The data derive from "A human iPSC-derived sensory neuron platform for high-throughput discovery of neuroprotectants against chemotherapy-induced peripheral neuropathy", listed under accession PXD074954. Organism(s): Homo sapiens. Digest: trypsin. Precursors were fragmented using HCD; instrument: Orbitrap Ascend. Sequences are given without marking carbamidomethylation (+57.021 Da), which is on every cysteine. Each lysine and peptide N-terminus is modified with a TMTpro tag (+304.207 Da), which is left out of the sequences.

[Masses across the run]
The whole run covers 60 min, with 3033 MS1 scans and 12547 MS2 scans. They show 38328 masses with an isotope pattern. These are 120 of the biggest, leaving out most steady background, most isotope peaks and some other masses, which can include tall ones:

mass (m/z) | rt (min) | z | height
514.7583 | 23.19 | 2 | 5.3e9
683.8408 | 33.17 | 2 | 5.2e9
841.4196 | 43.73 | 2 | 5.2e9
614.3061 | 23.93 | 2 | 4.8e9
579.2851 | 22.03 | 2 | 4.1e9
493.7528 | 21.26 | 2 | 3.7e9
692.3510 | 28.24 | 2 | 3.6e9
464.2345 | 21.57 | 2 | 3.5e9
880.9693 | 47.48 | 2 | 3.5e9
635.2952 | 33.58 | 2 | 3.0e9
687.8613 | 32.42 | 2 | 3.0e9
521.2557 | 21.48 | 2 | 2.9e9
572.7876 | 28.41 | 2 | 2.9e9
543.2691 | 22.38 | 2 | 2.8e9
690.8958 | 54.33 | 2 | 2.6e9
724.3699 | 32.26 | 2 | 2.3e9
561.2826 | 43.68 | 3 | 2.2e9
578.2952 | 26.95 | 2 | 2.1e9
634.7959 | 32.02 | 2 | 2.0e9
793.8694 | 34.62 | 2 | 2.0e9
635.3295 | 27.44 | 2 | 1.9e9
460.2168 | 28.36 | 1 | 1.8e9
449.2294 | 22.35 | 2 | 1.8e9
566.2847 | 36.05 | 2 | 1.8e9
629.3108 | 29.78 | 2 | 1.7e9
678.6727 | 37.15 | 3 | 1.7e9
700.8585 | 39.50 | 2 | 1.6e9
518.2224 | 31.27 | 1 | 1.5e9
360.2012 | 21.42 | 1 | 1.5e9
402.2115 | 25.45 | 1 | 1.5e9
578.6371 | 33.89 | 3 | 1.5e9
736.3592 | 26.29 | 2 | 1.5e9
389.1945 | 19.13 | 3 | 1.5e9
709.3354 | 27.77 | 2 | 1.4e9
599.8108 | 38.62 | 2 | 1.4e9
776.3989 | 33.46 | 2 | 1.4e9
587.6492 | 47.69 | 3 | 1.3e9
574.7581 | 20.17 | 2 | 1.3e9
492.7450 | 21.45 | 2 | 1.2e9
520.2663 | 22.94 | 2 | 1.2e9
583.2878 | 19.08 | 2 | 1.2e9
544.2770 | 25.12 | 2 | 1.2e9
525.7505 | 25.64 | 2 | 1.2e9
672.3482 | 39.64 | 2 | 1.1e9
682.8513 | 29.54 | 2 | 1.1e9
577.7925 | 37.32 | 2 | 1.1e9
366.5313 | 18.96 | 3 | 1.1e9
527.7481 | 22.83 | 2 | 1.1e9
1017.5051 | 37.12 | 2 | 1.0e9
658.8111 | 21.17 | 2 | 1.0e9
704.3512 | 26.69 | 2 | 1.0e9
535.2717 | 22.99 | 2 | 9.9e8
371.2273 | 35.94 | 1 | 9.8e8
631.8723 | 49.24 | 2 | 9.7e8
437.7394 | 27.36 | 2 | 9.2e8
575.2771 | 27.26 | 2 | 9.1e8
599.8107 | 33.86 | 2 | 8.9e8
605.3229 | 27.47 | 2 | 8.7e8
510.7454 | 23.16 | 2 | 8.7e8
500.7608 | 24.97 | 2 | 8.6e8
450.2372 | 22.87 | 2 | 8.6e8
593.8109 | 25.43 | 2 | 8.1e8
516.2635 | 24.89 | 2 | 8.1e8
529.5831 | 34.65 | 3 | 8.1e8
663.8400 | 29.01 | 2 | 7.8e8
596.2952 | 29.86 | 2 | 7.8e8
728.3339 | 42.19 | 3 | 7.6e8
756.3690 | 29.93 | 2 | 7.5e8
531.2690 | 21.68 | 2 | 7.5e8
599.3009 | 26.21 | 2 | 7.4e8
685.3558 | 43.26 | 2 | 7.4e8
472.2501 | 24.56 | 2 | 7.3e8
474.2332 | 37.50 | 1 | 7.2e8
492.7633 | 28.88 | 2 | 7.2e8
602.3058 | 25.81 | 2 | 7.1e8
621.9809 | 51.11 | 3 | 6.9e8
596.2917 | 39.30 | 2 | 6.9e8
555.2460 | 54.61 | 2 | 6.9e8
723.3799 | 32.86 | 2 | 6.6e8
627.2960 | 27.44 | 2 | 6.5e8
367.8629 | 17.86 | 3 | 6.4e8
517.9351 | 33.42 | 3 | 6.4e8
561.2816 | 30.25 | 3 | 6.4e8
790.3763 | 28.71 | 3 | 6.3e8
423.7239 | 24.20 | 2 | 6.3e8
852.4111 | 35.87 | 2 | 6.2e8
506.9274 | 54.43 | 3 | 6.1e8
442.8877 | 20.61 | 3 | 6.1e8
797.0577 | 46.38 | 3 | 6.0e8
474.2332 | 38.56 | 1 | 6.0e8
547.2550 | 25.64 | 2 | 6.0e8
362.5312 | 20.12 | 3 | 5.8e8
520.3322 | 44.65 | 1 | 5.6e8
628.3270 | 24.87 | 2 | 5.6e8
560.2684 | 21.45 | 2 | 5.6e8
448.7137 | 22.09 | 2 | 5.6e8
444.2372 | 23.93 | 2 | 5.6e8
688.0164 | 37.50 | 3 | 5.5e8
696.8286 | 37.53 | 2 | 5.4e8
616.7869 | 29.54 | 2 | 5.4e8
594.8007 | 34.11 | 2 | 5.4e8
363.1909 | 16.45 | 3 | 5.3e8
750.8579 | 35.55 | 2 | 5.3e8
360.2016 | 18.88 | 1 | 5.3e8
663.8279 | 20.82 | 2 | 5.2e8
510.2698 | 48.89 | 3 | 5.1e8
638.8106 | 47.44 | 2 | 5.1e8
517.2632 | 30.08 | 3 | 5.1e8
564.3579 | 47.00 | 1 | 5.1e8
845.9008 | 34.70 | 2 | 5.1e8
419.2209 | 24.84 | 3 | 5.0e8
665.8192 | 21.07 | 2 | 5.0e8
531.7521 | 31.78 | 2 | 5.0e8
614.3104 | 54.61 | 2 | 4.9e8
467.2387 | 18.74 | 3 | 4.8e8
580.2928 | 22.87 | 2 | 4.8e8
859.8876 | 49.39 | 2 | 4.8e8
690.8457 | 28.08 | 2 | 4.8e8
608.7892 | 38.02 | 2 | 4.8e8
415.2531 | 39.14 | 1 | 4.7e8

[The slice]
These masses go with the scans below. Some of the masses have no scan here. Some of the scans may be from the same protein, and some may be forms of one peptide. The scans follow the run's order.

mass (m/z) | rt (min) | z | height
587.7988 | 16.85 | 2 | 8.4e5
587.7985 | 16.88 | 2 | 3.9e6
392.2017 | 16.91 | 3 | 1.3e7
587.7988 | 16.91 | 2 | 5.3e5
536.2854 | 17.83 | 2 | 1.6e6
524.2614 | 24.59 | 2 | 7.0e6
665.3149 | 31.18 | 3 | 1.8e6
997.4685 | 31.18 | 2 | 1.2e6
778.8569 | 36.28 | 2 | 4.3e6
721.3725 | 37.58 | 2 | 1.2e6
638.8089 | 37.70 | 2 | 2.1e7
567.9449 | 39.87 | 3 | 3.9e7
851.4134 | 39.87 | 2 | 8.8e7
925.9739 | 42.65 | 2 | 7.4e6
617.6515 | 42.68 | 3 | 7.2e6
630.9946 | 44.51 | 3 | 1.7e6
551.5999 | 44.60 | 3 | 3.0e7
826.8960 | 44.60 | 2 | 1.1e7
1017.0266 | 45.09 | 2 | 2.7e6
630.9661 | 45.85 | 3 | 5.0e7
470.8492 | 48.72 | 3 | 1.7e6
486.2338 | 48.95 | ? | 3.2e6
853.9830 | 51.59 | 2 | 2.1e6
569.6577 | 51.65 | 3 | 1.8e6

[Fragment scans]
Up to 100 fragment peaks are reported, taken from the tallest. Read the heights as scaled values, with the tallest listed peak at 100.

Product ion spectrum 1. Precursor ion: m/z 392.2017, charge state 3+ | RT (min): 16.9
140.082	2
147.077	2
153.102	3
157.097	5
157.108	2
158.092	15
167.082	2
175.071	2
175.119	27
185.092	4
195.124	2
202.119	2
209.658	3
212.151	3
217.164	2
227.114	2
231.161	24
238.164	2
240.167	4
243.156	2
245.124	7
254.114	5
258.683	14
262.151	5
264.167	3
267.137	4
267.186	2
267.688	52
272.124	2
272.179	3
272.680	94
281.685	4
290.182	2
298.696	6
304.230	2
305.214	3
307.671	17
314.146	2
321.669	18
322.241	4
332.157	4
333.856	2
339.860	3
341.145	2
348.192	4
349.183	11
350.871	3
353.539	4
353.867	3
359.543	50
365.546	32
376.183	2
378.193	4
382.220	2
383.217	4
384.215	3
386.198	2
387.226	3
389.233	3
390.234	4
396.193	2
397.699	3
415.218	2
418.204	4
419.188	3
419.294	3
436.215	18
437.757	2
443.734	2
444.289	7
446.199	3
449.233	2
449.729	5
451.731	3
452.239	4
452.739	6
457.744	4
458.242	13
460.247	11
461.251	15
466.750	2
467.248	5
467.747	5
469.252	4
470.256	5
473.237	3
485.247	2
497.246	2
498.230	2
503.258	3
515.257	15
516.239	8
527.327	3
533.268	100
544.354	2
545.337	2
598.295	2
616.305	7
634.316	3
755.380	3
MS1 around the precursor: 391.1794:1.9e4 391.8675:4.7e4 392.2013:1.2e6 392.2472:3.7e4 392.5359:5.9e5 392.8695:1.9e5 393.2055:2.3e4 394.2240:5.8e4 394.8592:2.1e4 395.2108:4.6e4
Top hit: RT(+79.97)PSSSR 0.99
Source protein: Serine/arginine-rich splicing factor 11 (SRSF11, Q05519)
Labelled peaks: 147.08 is int. SS-CO | 157.10 is int. PS-CO | 157.11 is y1-H2O | 158.09 is y1-NH3 | 167.08 is int. PS-H2O | 175.07 is int. SS | 175.12 is y1 | 185.09 is int. PS | 231.16 is b1++ | 245.12 is y2-NH3 | 254.11 is int. PSS-H2O | 262.15 is y2 | 267.14 is y5++ | 272.12 is int. PSS | 272.68 is b2-H3PO4++ | 305.21 is intact tag | 321.67 is b2++ | 332.16 is y3-NH3 | 349.18 is y3 | 359.54 is p-H3PO4+++ | 386.20 is p-H2O+++ | 418.20 is y4-H2O | 419.19 is y4-NH3 | 436.22 is y4 | 515.26 is y5-H2O | 516.24 is y5-NH3 | 533.27 is y5 | 544.35 is b2-H3PO4 | 616.31 is y6-H3PO4

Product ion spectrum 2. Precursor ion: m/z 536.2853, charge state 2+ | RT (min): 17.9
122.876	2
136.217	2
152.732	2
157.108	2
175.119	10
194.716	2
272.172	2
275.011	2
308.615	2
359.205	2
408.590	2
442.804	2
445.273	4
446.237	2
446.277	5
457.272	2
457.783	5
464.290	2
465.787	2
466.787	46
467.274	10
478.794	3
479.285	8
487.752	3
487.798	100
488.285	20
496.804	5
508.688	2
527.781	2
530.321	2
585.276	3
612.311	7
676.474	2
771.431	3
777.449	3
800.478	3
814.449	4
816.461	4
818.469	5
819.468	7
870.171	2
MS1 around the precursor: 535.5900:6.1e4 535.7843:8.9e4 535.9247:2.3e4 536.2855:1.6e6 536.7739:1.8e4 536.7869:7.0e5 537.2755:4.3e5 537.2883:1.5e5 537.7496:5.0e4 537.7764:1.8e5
Top hit: none found

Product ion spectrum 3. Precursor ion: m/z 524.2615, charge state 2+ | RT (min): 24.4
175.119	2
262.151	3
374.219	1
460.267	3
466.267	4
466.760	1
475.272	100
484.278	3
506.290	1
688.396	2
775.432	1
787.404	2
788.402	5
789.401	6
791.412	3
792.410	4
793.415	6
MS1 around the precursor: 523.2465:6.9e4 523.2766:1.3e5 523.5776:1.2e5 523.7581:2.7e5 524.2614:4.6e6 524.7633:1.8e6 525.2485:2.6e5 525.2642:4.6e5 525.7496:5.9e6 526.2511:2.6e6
Top hit: SGGIS(+79.97)SR 0.90
Source protein: Cyclin-T1 (CCNT1, O60563) (or a close relative)
Labelled peaks: 175.12 is y1 | 262.15 is y2 | 475.27 is p-H3PO4++ | 506.29 is b3 | 688.40 is b5-H3PO4 | 775.43 is b6-H3PO4

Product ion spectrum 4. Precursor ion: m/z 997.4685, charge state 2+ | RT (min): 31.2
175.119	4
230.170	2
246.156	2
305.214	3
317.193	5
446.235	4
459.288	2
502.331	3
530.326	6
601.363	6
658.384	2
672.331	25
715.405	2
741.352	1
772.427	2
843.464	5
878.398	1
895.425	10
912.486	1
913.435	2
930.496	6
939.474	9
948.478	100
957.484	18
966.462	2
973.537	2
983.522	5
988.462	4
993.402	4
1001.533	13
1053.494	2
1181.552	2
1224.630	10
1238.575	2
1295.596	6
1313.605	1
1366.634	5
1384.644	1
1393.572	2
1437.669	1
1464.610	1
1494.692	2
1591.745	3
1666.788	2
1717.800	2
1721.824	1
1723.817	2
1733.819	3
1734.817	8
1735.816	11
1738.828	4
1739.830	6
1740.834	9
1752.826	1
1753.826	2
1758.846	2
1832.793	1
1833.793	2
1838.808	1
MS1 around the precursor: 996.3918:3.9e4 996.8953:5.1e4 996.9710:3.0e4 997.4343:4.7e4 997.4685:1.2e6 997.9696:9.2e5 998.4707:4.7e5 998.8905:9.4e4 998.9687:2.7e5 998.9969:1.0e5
Top hit: PGAAGGGASAPGS(+79.97)PEEAAR 0.99
Source protein: Protocadherin-8 (PCDH8, O95206)
Labelled peaks: 175.12 is y1 | 246.16 is y2 | 305.21 is intact tag | 317.19 is y3 | 446.24 is y4 | 459.29 is b2 | 502.33 is a3 | 530.33 is b3 | 601.36 is b4 | 658.38 is b5 | 672.33 is y6 | 715.41 is b6 | 741.35 is y7-H3PO4 | 772.43 is b7 | 843.46 is b8 | 895.43 is y9-H3PO4 | 912.49 is b9-H2O | 930.50 is b9 | 948.48 is p-H3PO4++ | 966.46 is y10-H3PO4 | 973.54 is a10 | 983.52 is b10-H2O | 988.46 is p-H2O++ | 993.40 is y9 | 1001.53 is b10 | 1053.49 is y11-H3PO4 | 1181.55 is y13-H3PO4 | 1224.63 is b13-H3PO4 | 1238.58 is y14-H3PO4 | 1295.60 is y15-H3PO4 | 1366.63 is y16-H3PO4 | 1393.57 is y15 | 1437.67 is y17-H3PO4 | 1464.61 is y16 | 1494.69 is y18-H3PO4

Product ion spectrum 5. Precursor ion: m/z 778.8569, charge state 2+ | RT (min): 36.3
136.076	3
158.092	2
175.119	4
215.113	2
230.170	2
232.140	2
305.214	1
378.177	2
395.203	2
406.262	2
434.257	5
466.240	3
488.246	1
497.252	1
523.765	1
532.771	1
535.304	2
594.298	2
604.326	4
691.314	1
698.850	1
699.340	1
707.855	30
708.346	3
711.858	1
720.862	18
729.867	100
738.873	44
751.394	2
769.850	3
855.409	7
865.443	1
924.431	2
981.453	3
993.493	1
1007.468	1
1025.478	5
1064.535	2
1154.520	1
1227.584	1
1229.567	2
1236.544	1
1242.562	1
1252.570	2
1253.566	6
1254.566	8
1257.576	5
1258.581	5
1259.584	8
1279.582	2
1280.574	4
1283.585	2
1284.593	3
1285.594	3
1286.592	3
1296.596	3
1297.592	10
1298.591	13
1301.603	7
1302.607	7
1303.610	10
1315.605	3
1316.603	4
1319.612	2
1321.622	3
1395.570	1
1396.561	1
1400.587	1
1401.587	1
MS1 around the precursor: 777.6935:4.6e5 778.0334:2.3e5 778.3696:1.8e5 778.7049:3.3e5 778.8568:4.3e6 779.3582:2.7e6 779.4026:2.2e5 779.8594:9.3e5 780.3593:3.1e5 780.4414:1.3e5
Top hit: ETS(+79.97)FNQAYGR 0.99
Source protein: Serine/threonine-protein kinase mTOR (MTOR, P42345)
Labelled peaks: 136.08 is immonium Y | 158.09 is y1-NH3 | 175.12 is y1 | 215.11 is y2-NH3 | 232.14 is y2 | 305.21 is intact tag | 378.18 is y3-NH3 | 395.20 is y3 | 406.26 is a1 | 434.26 is b1 | 466.24 is y4 | 535.30 is b2 | 594.30 is y5 | 604.33 is b3-H3PO4 | 691.31 is y6-NH3 | 708.35 is y6 | 729.87 is p-H3PO4++ | 751.39 is b4-H3PO4 | 769.85 is p-H2O++ | 855.41 is y7 | 865.44 is b5-H3PO4 | 924.43 is y8-H3PO4 | 993.49 is b6-H3PO4 | 1025.48 is y9-H3PO4 | 1064.54 is b7-H3PO4 | 1227.58 is b8-H3PO4

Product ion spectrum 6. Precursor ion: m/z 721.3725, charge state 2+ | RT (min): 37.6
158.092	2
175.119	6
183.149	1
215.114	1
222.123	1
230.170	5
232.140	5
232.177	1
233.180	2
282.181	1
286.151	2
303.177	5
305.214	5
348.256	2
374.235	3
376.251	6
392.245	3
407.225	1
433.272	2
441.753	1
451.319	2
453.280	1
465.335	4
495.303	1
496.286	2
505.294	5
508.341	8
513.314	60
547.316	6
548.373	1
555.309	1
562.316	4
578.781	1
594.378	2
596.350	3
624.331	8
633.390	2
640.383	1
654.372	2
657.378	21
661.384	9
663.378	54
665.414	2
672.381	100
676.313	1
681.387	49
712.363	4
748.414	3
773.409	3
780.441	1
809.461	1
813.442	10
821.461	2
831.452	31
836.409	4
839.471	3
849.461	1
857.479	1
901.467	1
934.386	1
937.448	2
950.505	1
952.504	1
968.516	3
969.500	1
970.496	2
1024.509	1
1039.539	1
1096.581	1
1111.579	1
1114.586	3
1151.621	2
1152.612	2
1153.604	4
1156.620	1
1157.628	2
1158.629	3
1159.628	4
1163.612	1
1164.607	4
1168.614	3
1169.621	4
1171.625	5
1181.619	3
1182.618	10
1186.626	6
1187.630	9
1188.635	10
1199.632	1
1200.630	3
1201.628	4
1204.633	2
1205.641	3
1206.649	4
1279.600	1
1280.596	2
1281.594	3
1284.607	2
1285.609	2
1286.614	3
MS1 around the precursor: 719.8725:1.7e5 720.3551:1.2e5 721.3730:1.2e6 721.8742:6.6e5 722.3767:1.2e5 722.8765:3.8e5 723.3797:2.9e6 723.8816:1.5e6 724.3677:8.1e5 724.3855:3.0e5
Top hit: AEGVST(+79.97)PLAGR 0.99
Source protein: Protein PML (PML, P29590)
Labelled peaks: 158.09 is y1-NH3 | 175.12 is y1 | 215.11 is y2-NH3 | 232.14 is y2 | 282.18 is int. PLA | 286.15 is y3-NH3 | 303.18 is y3 | 305.21 is intact tag | 348.26 is a1 | 376.25 is b1 | 496.29 is y5-NH3 | 505.29 is b2 | 513.31 is y5 | 562.32 is b3 | 596.35 is y6-H3PO4 | 633.39 is a4 | 661.38 is b4 | 672.38 is p-H3PO4++ | 676.31 is y6-H2O | 712.36 is p-H2O++ | 748.41 is b5 | 831.45 is b6-H3PO4 | 839.47 is y9-H3PO4 | 937.45 is y9 | 968.52 is y10-H3PO4

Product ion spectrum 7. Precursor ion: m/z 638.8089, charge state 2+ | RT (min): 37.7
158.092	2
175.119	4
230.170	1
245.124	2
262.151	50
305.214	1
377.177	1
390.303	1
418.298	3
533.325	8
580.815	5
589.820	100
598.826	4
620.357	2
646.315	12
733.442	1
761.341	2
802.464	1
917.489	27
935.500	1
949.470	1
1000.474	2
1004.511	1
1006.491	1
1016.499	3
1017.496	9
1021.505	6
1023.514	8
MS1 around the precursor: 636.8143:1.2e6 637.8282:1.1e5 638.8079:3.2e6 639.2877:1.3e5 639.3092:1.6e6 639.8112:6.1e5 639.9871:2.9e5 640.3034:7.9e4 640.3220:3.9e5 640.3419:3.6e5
Top hit: IDSIS(+79.97)DSR 0.99
Source protein: Probable ribonuclease ZC3H12C (ZC3H12C, Q9C0D7)
Labelled peaks: 158.09 is y1-NH3 | 175.12 is y1 | 245.12 is y2-NH3 | 262.15 is y2 | 305.21 is intact tag | 377.18 is y3 | 390.30 is a1 | 418.30 is b1 | 533.33 is b2 | 589.82 is p-H3PO4++ | 620.36 is b3 | 646.32 is y6-H3PO4 | 733.44 is b4 | 761.34 is y7-H3PO4 | 802.46 is b5-H3PO4 | 917.49 is b6-H3PO4

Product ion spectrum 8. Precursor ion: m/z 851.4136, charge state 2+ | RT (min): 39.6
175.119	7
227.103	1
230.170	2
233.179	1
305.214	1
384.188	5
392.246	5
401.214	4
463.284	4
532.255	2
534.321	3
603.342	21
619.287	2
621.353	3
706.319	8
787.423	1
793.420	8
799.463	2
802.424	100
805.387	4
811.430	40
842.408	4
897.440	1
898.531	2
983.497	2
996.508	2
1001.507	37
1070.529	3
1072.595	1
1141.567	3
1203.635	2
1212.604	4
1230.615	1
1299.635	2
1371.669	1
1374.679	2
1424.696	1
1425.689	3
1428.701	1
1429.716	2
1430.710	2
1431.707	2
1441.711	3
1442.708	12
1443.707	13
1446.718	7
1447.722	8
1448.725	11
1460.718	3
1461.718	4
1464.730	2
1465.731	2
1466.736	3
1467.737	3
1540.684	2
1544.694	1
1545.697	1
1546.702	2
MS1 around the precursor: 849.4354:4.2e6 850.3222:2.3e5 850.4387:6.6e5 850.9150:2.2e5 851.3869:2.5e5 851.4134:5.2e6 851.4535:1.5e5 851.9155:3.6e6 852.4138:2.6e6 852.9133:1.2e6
Top hit: SAAS(+79.97)PVVSSMPER 0.99
Source protein: Protein SON (SON, P18583)
Labelled peaks: 175.12 is y1 | 227.10 is int. PE | 305.21 is intact tag | 384.19 is y3-NH3 | 392.25 is b1 | 401.21 is y3 | 463.28 is b2 | 532.26 is y4 | 534.32 is b3 | 603.34 is b4-H3PO4 | 619.29 is y5 | 706.32 is y6 | 799.46 is b6-H3PO4 | 802.42 is p-H3PO4++ | 805.39 is y7 | 842.41 is p-H2O++ | 897.44 is b6 | 898.53 is b7-H3PO4 | 983.50 is y9-H2O | 996.51 is b7 | 1001.51 is y9 | 1070.53 is y10-H3PO4 | 1072.60 is b9-H3PO4 | 1141.57 is y11-H3PO4 | 1203.64 is b10-H3PO4 | 1212.60 is y12-H3PO4

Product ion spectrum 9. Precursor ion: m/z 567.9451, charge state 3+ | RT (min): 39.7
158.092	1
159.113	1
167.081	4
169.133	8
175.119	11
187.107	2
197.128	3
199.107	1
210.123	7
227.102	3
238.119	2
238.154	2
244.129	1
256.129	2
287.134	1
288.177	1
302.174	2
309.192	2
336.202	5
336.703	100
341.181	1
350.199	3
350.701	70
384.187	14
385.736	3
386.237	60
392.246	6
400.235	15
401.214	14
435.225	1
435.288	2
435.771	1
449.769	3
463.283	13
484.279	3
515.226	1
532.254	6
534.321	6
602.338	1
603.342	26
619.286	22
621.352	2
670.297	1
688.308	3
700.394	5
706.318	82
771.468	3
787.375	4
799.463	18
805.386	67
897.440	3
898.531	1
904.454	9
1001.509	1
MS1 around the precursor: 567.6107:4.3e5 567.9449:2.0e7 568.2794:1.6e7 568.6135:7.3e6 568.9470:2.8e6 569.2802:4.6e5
Same neutral mass as scan 8, at another charge and at about the same time. Recurring here: that scan's b6, y1, y3, y4, y5, y6, y7 and y9.
Top hit: SAAS(+79.97)PVVSSMPER 0.99
Source protein: Protein SON (SON, P18583)
Labelled peaks: 158.09 is y1-NH3 | 159.11 is int. VS-CO | 169.13 is int. PV-CO | 175.12 is y1 | 187.11 is int. VS | 197.13 is int. PV | 199.11 is int. PE-CO | 227.10 is int. PE | 287.13 is y2-NH3 | 384.19 is y3-NH3 | 392.25 is b1 | 401.21 is y3 | 435.29 is a2 | 463.28 is b2 | 515.23 is y4-NH3 | 532.25 is y4 | 534.32 is b3 | 603.34 is b4-H3PO4 | 619.29 is y5 | 688.31 is y6-H2O | 700.39 is b5-H3PO4 | 706.32 is y6 | 787.38 is y7-H2O | 799.46 is b6-H3PO4 | 805.39 is y7 | 897.44 is b6 | 898.53 is b7-H3PO4 | 904.45 is y8 | 1001.51 is y9

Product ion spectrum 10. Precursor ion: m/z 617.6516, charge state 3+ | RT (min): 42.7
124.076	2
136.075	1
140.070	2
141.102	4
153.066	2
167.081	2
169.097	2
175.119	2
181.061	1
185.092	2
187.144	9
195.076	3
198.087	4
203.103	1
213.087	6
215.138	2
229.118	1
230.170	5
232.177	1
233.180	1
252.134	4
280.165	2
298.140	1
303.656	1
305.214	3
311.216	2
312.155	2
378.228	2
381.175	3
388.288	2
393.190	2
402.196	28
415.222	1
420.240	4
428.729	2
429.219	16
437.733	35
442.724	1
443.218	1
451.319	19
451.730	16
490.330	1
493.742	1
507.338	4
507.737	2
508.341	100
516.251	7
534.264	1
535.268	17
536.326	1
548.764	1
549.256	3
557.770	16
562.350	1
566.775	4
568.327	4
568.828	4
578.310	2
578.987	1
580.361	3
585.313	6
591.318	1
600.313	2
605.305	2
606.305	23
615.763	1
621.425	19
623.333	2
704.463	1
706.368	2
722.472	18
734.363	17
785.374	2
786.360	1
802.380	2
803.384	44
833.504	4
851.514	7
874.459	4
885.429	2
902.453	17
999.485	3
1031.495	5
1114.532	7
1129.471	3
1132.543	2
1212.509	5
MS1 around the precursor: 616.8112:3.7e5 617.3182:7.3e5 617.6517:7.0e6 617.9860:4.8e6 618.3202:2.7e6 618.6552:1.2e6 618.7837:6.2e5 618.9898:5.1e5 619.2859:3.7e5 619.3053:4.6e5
Top hit: DDAQS(+79.97)VETLGK 0.99
Source protein: Protein ELYS (AHCTF1, Q8WYP5)
Labelled peaks: 187.14 is int. TL-CO | 215.14 is int. TL | 229.12 is int. VE | 305.21 is intact tag | 311.22 is y3++ | 420.24 is b1 | 451.32 is y1 | 490.33 is y2-H2O | 508.34 is y2 | 535.27 is b2 | 578.31 is a3 | 606.31 is b3 | 621.43 is y3 | 704.46 is y4-H2O | 706.37 is a4 | 722.47 is y4 | 734.36 is b4 | 803.38 is b5-H3PO4 | 833.50 is y5-H2O | 851.51 is y5 | 902.45 is b6-H3PO4 | 1031.50 is b7-H3PO4 | 1129.47 is b7 | 1132.54 is b8-H3PO4 | 1212.51 is b8-H2O

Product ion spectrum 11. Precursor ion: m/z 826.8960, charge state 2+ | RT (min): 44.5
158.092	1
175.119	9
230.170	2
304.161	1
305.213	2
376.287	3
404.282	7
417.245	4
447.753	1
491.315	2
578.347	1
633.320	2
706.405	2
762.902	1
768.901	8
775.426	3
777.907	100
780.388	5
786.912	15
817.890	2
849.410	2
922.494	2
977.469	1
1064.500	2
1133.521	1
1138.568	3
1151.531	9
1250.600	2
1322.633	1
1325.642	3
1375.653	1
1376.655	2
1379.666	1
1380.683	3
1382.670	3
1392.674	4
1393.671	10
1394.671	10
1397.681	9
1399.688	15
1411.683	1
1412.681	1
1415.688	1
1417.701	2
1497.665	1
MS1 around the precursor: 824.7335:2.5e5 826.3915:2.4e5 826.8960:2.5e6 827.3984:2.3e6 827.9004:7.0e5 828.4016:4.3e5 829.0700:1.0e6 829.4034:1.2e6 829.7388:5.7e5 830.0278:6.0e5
Top hit: VSSQS(+79.97)FSEIER 0.99
Source protein: ADP-ribosylation factor GTPase-activating protein 2 (ARFGAP2, Q8N6H7)
Labelled peaks: 158.09 is y1-NH3 | 175.12 is y1 | 304.16 is y2 | 305.21 is intact tag | 376.29 is a1 | 404.28 is b1 | 417.25 is y3 | 491.32 is b2 | 578.35 is b3 | 633.32 is y5 | 706.41 is b4 | 775.43 is b5-H3PO4 | 777.91 is p-H3PO4++ | 780.39 is y6 | 817.89 is p-H2O++ | 849.41 is y7-H3PO4 | 922.49 is b6-H3PO4 | 977.47 is y8-H3PO4 | 1064.50 is y9-H3PO4 | 1138.57 is b8-H3PO4 | 1151.53 is y10-H3PO4 | 1380.68 is b10-H3PO4

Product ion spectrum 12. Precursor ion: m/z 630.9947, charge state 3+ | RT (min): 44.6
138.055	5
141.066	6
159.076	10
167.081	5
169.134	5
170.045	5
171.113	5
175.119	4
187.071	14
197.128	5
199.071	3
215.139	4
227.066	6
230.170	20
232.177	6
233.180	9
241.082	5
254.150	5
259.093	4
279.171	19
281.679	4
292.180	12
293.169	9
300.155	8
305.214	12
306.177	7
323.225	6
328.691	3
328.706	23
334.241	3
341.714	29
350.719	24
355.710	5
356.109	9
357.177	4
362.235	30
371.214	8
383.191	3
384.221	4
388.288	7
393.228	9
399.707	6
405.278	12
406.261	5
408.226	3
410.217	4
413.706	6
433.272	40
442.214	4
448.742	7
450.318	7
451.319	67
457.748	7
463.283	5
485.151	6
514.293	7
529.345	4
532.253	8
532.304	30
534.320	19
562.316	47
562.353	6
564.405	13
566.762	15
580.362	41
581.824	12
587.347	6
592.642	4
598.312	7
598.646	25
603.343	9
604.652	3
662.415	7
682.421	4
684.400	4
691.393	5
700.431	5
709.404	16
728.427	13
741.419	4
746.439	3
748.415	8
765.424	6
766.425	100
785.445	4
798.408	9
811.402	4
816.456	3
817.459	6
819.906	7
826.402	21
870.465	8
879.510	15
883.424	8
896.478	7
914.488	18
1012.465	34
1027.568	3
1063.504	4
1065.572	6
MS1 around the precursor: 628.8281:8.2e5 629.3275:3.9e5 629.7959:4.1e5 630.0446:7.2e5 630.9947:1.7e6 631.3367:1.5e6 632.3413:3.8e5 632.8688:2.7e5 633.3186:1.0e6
Top hit: GTS(+79.97)PVGEIGEEK 0.99
Source protein: Protein SON (SON, P18583)
Labelled peaks: 254.15 is int. PVG | 281.68 is y2-H2O++ | 300.16 is int. GEI | 305.21 is intact tag | 334.24 is a1 | 357.18 is int. GEIG | 362.24 is b1 | 383.19 is int. PVGE | 451.32 is y1 | 463.28 is b2 | 532.30 is b3-H3PO4 | 562.35 is y2-H2O | 580.36 is y2 | 691.39 is y3-H2O | 709.40 is y3 | 728.43 is b5-H3PO4 | 748.42 is y4-H2O | 766.43 is y4 | 785.45 is b6-H3PO4 | 798.41 is a5 | 826.40 is b5 | 879.51 is y5 | 883.42 is b6 | 914.49 is b7-H3PO4 | 1012.47 is b7 | 1027.57 is b8-H3PO4 | 1065.57 is y7

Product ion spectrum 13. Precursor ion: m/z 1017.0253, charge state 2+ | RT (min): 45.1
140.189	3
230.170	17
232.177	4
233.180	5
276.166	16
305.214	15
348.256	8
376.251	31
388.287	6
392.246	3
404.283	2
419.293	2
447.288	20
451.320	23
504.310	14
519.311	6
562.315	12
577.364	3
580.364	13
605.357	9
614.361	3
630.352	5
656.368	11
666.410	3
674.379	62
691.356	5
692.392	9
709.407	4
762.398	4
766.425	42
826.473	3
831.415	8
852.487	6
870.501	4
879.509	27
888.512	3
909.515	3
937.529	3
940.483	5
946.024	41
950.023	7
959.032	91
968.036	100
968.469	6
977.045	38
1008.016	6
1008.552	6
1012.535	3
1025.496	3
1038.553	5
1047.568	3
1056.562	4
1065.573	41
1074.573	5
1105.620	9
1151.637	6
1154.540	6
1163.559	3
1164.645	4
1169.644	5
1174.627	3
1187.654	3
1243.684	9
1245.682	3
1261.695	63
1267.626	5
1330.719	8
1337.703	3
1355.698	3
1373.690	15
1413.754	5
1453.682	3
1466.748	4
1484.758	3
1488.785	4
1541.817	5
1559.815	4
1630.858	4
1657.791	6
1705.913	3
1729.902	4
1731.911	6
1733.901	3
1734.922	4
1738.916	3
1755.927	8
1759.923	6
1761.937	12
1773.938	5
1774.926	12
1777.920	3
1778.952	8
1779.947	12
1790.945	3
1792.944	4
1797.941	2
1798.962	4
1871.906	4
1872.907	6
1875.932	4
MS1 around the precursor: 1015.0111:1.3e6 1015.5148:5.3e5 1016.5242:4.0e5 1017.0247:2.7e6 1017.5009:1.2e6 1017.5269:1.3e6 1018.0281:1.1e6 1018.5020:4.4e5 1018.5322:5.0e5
Relative to scan 12, this peptide measures about 142.07 Da heavier. Recurring here: that scan's y1, y2, y3, y4, y5 and y7. Moved by the same mass: scan 12's b1 to 504.31 (b3 here), b2 to 605.36 (b4 here), b5 to 968.47 (b7 here), b6 to 1025.50 (b8 here), b7 to 1154.54 (b9 here).
Top hit: AAGTS(+79.97)PVGEIGEEK 0.99
Source protein: Protein SON (SON, P18583)
Labelled peaks: 305.21 is intact tag | 348.26 is a1 | 376.25 is b1 | 419.29 is a2 | 447.29 is b2 | 451.32 is y1 | 504.31 is b3 | 577.36 is a4 | 580.36 is y2 | 605.36 is b4 | 674.38 is b5-H3PO4 | 709.41 is y3 | 766.43 is y4 | 870.50 is b7-H3PO4 | 879.51 is y5 | 940.48 is a7 | 968.04 is p-H3PO4++ | 968.47 is b7 | 1008.02 is p-H2O++ | 1008.55 is y6 | 1025.50 is b8 | 1047.57 is y7-H2O | 1056.56 is b9-H3PO4 | 1065.57 is y7 | 1154.54 is b9 | 1164.65 is y8 | 1169.64 is b10-H3PO4 | 1243.68 is y9-H2O | 1261.70 is y9 | 1267.63 is b10 | 1330.72 is y10-H3PO4 | 1355.70 is b12-H3PO4 | 1453.68 is b12 | 1484.76 is b13-H3PO4 | 1488.79 is y12-H3PO4 | 1559.82 is y13-H3PO4 | 1657.79 is y13

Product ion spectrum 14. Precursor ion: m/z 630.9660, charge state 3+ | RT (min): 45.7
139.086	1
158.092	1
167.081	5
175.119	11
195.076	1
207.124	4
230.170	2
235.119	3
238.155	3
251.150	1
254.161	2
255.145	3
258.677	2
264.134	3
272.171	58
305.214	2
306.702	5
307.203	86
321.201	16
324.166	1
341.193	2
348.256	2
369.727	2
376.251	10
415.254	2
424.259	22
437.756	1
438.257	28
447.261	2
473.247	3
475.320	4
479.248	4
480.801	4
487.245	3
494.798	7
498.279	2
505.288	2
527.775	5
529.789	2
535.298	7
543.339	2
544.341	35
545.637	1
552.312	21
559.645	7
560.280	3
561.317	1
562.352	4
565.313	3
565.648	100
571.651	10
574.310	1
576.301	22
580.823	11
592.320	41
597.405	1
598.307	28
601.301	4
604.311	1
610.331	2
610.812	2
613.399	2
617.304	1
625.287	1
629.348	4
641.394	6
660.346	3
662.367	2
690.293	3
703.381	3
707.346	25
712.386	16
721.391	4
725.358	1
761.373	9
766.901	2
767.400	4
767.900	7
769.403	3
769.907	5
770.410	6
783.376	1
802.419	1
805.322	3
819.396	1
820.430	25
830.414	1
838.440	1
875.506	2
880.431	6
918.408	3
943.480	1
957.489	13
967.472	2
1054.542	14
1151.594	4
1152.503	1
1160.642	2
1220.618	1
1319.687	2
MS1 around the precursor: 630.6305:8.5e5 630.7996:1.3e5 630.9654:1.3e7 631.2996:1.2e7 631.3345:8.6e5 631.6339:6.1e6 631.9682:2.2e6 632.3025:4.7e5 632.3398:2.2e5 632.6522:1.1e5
Top hit: AVS(+79.97)PPHLDGPPS(+79.97)PR 0.99
Source protein: Protein PML (PML, P29590)
Labelled peaks: 158.09 is y1-NH3 | 175.12 is y1 | 207.12 is int. PH-CO | 235.12 is int. PH | 251.15 is int. HL | 254.16 is y2-H2O | 255.15 is y2-NH3 | 272.17 is y2 | 305.21 is intact tag | 341.19 is y3-H3PO4 | 348.26 is a1 | 376.25 is b1 | 438.26 is b6-H3PO4++ | 475.32 is b2 | 479.25 is y9-H3PO4++ | 487.25 is b6++ | 494.80 is b7-H3PO4++ | 527.78 is y10-H3PO4++ | 535.30 is y5-H3PO4 | 544.34 is b3-H3PO4 | 552.31 is b8-H3PO4++ | 560.28 is int. PPHLD | 576.30 is y11-H3PO4++ | 580.82 is b9-H3PO4++ | 592.32 is y6-H3PO4 | 598.31 is p-H3PO4+++ | 601.30 is b8++ | 617.30 is int. PPHLDG | 625.29 is y11++ | 629.35 is b10-H3PO4++ | 641.39 is b4-H3PO4 | 690.29 is y6 | 707.35 is y7-H3PO4 | 761.37 is b12-H3PO4++ | 805.32 is y7 | 820.43 is y8-H3PO4 | 875.51 is b6-H3PO4 | 918.41 is y8 | 957.49 is y9-H3PO4 | 1054.54 is y10-H3PO4 | 1151.59 is y11-H3PO4 | 1160.64 is b9-H3PO4

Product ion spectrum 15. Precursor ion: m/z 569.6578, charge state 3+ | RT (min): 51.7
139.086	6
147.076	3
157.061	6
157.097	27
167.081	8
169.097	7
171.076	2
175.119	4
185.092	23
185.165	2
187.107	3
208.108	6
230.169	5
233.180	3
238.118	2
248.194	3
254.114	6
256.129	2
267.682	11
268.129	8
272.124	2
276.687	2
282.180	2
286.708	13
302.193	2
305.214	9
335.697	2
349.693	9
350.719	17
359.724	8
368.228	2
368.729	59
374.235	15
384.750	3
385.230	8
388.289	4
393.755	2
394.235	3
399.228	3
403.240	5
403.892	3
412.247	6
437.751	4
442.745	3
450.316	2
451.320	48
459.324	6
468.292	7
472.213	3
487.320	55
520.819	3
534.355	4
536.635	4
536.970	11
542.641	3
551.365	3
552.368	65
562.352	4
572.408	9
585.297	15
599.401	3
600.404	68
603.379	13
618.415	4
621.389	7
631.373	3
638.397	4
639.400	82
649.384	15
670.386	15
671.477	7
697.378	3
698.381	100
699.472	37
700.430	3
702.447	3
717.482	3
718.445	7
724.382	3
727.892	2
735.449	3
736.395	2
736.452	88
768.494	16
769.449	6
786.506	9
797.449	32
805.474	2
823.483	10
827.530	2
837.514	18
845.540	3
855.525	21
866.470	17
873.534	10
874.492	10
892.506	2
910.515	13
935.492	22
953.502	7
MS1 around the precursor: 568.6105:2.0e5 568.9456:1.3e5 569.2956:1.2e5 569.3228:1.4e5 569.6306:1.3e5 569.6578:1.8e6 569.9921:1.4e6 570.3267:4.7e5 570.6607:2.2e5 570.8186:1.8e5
Top hit: S(+79.97)LLVSSPSTK 0.99
Source protein: Rho GTPase-activating protein 32 (ARHGAP32, A7KAX9)
Labelled peaks: 157.10 is int. SP-CO | 167.08 is int. SP-H2O | 169.10 is int. VS-H2O | 185.09 is int. SP | 187.11 is int. VS | 254.11 is int. SSP-H2O | 267.68 is y2-H2O++ | 272.12 is int. SSP | 276.69 is y2++ | 305.21 is intact tag | 359.72 is y4-H2O++ | 368.73 is y4++ | 403.24 is y5-H2O++ | 412.25 is y5++ | 451.32 is y1 | 472.21 is b1 | 487.32 is b2-H3PO4 | 534.36 is y2-H2O | 552.37 is y2 | 585.30 is b2 | 600.40 is b3-H3PO4 | 621.39 is y3-H2O | 639.40 is y3 | 670.39 is a3 | 698.38 is b3 | 699.47 is b4-H3PO4 | 718.45 is y4-H2O | 736.45 is y4 | 769.45 is a4 | 786.51 is b5-H3PO4 | 797.45 is b4 | 805.47 is y5-H2O | 823.48 is y5 | 866.47 is b5-H2O | 873.53 is b6-H3PO4 | 892.51 is y6-H2O | 910.52 is y6 | 953.50 is b6-H2O

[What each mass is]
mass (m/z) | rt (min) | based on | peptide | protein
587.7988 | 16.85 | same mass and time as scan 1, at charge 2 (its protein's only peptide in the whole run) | RT(+79.97)PSSSR | SRSF11 (rests on one peptide)
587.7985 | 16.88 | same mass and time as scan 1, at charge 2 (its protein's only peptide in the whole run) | RT(+79.97)PSSSR | SRSF11 (rests on one peptide)
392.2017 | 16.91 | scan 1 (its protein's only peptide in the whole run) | RT(+79.97)PSSSR | SRSF11 (rests on one peptide)
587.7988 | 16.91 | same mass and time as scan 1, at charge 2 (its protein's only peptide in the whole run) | RT(+79.97)PSSSR | SRSF11 (rests on one peptide)
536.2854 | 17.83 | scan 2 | not assigned | -
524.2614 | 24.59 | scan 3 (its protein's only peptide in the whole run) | SGGIS(+79.97)SR | CCNT1 (or a close relative) (rests on one peptide)
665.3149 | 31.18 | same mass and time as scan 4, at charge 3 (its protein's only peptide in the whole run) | PGAAGGGASAPGS(+79.97)PEEAAR | PCDH8 (rests on one peptide)
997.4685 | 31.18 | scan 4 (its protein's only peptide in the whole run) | PGAAGGGASAPGS(+79.97)PEEAAR | PCDH8 (rests on one peptide)
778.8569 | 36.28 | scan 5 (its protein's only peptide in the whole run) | ETS(+79.97)FNQAYGR | MTOR (rests on one peptide)
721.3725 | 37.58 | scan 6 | AEGVST(+79.97)PLAGR | PML
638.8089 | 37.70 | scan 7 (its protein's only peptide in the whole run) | IDSIS(+79.97)DSR | ZC3H12C (rests on one peptide)
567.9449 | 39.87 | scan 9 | SAAS(+79.97)PVVSSMPER | SON
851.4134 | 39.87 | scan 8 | SAAS(+79.97)PVVSSMPER | SON
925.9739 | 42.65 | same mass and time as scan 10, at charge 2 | DDAQS(+79.97)VETLGK | AHCTF1
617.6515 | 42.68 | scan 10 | DDAQS(+79.97)VETLGK | AHCTF1
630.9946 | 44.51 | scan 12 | GTS(+79.97)PVGEIGEEK | SON
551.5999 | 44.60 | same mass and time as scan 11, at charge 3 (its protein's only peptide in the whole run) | VSSQS(+79.97)FSEIER | ARFGAP2 (rests on one peptide)
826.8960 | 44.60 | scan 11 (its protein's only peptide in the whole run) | VSSQS(+79.97)FSEIER | ARFGAP2 (rests on one peptide)
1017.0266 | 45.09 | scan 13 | AAGTS(+79.97)PVGEIGEEK | SON
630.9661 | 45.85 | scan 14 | AVS(+79.97)PPHLDGPPS(+79.97)PR | PML
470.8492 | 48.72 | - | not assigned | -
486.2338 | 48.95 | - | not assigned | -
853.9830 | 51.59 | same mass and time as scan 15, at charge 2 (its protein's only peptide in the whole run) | S(+79.97)LLVSSPSTK | ARHGAP32 (rests on one peptide)
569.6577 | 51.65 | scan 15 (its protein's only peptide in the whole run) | S(+79.97)LLVSSPSTK | ARHGAP32 (rests on one peptide)

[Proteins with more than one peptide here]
- Scans 6 and 14: 2 peptides of Protein PML (PML, P29590). These scans cover residues 516-529 and 862-872 of its 882 residues.
- Scans 8, 9, 12 and 13: 3 peptides of Protein SON (SON, P18583). These scans cover residues 1552-1565 and 1766-1778 of its 2426 residues.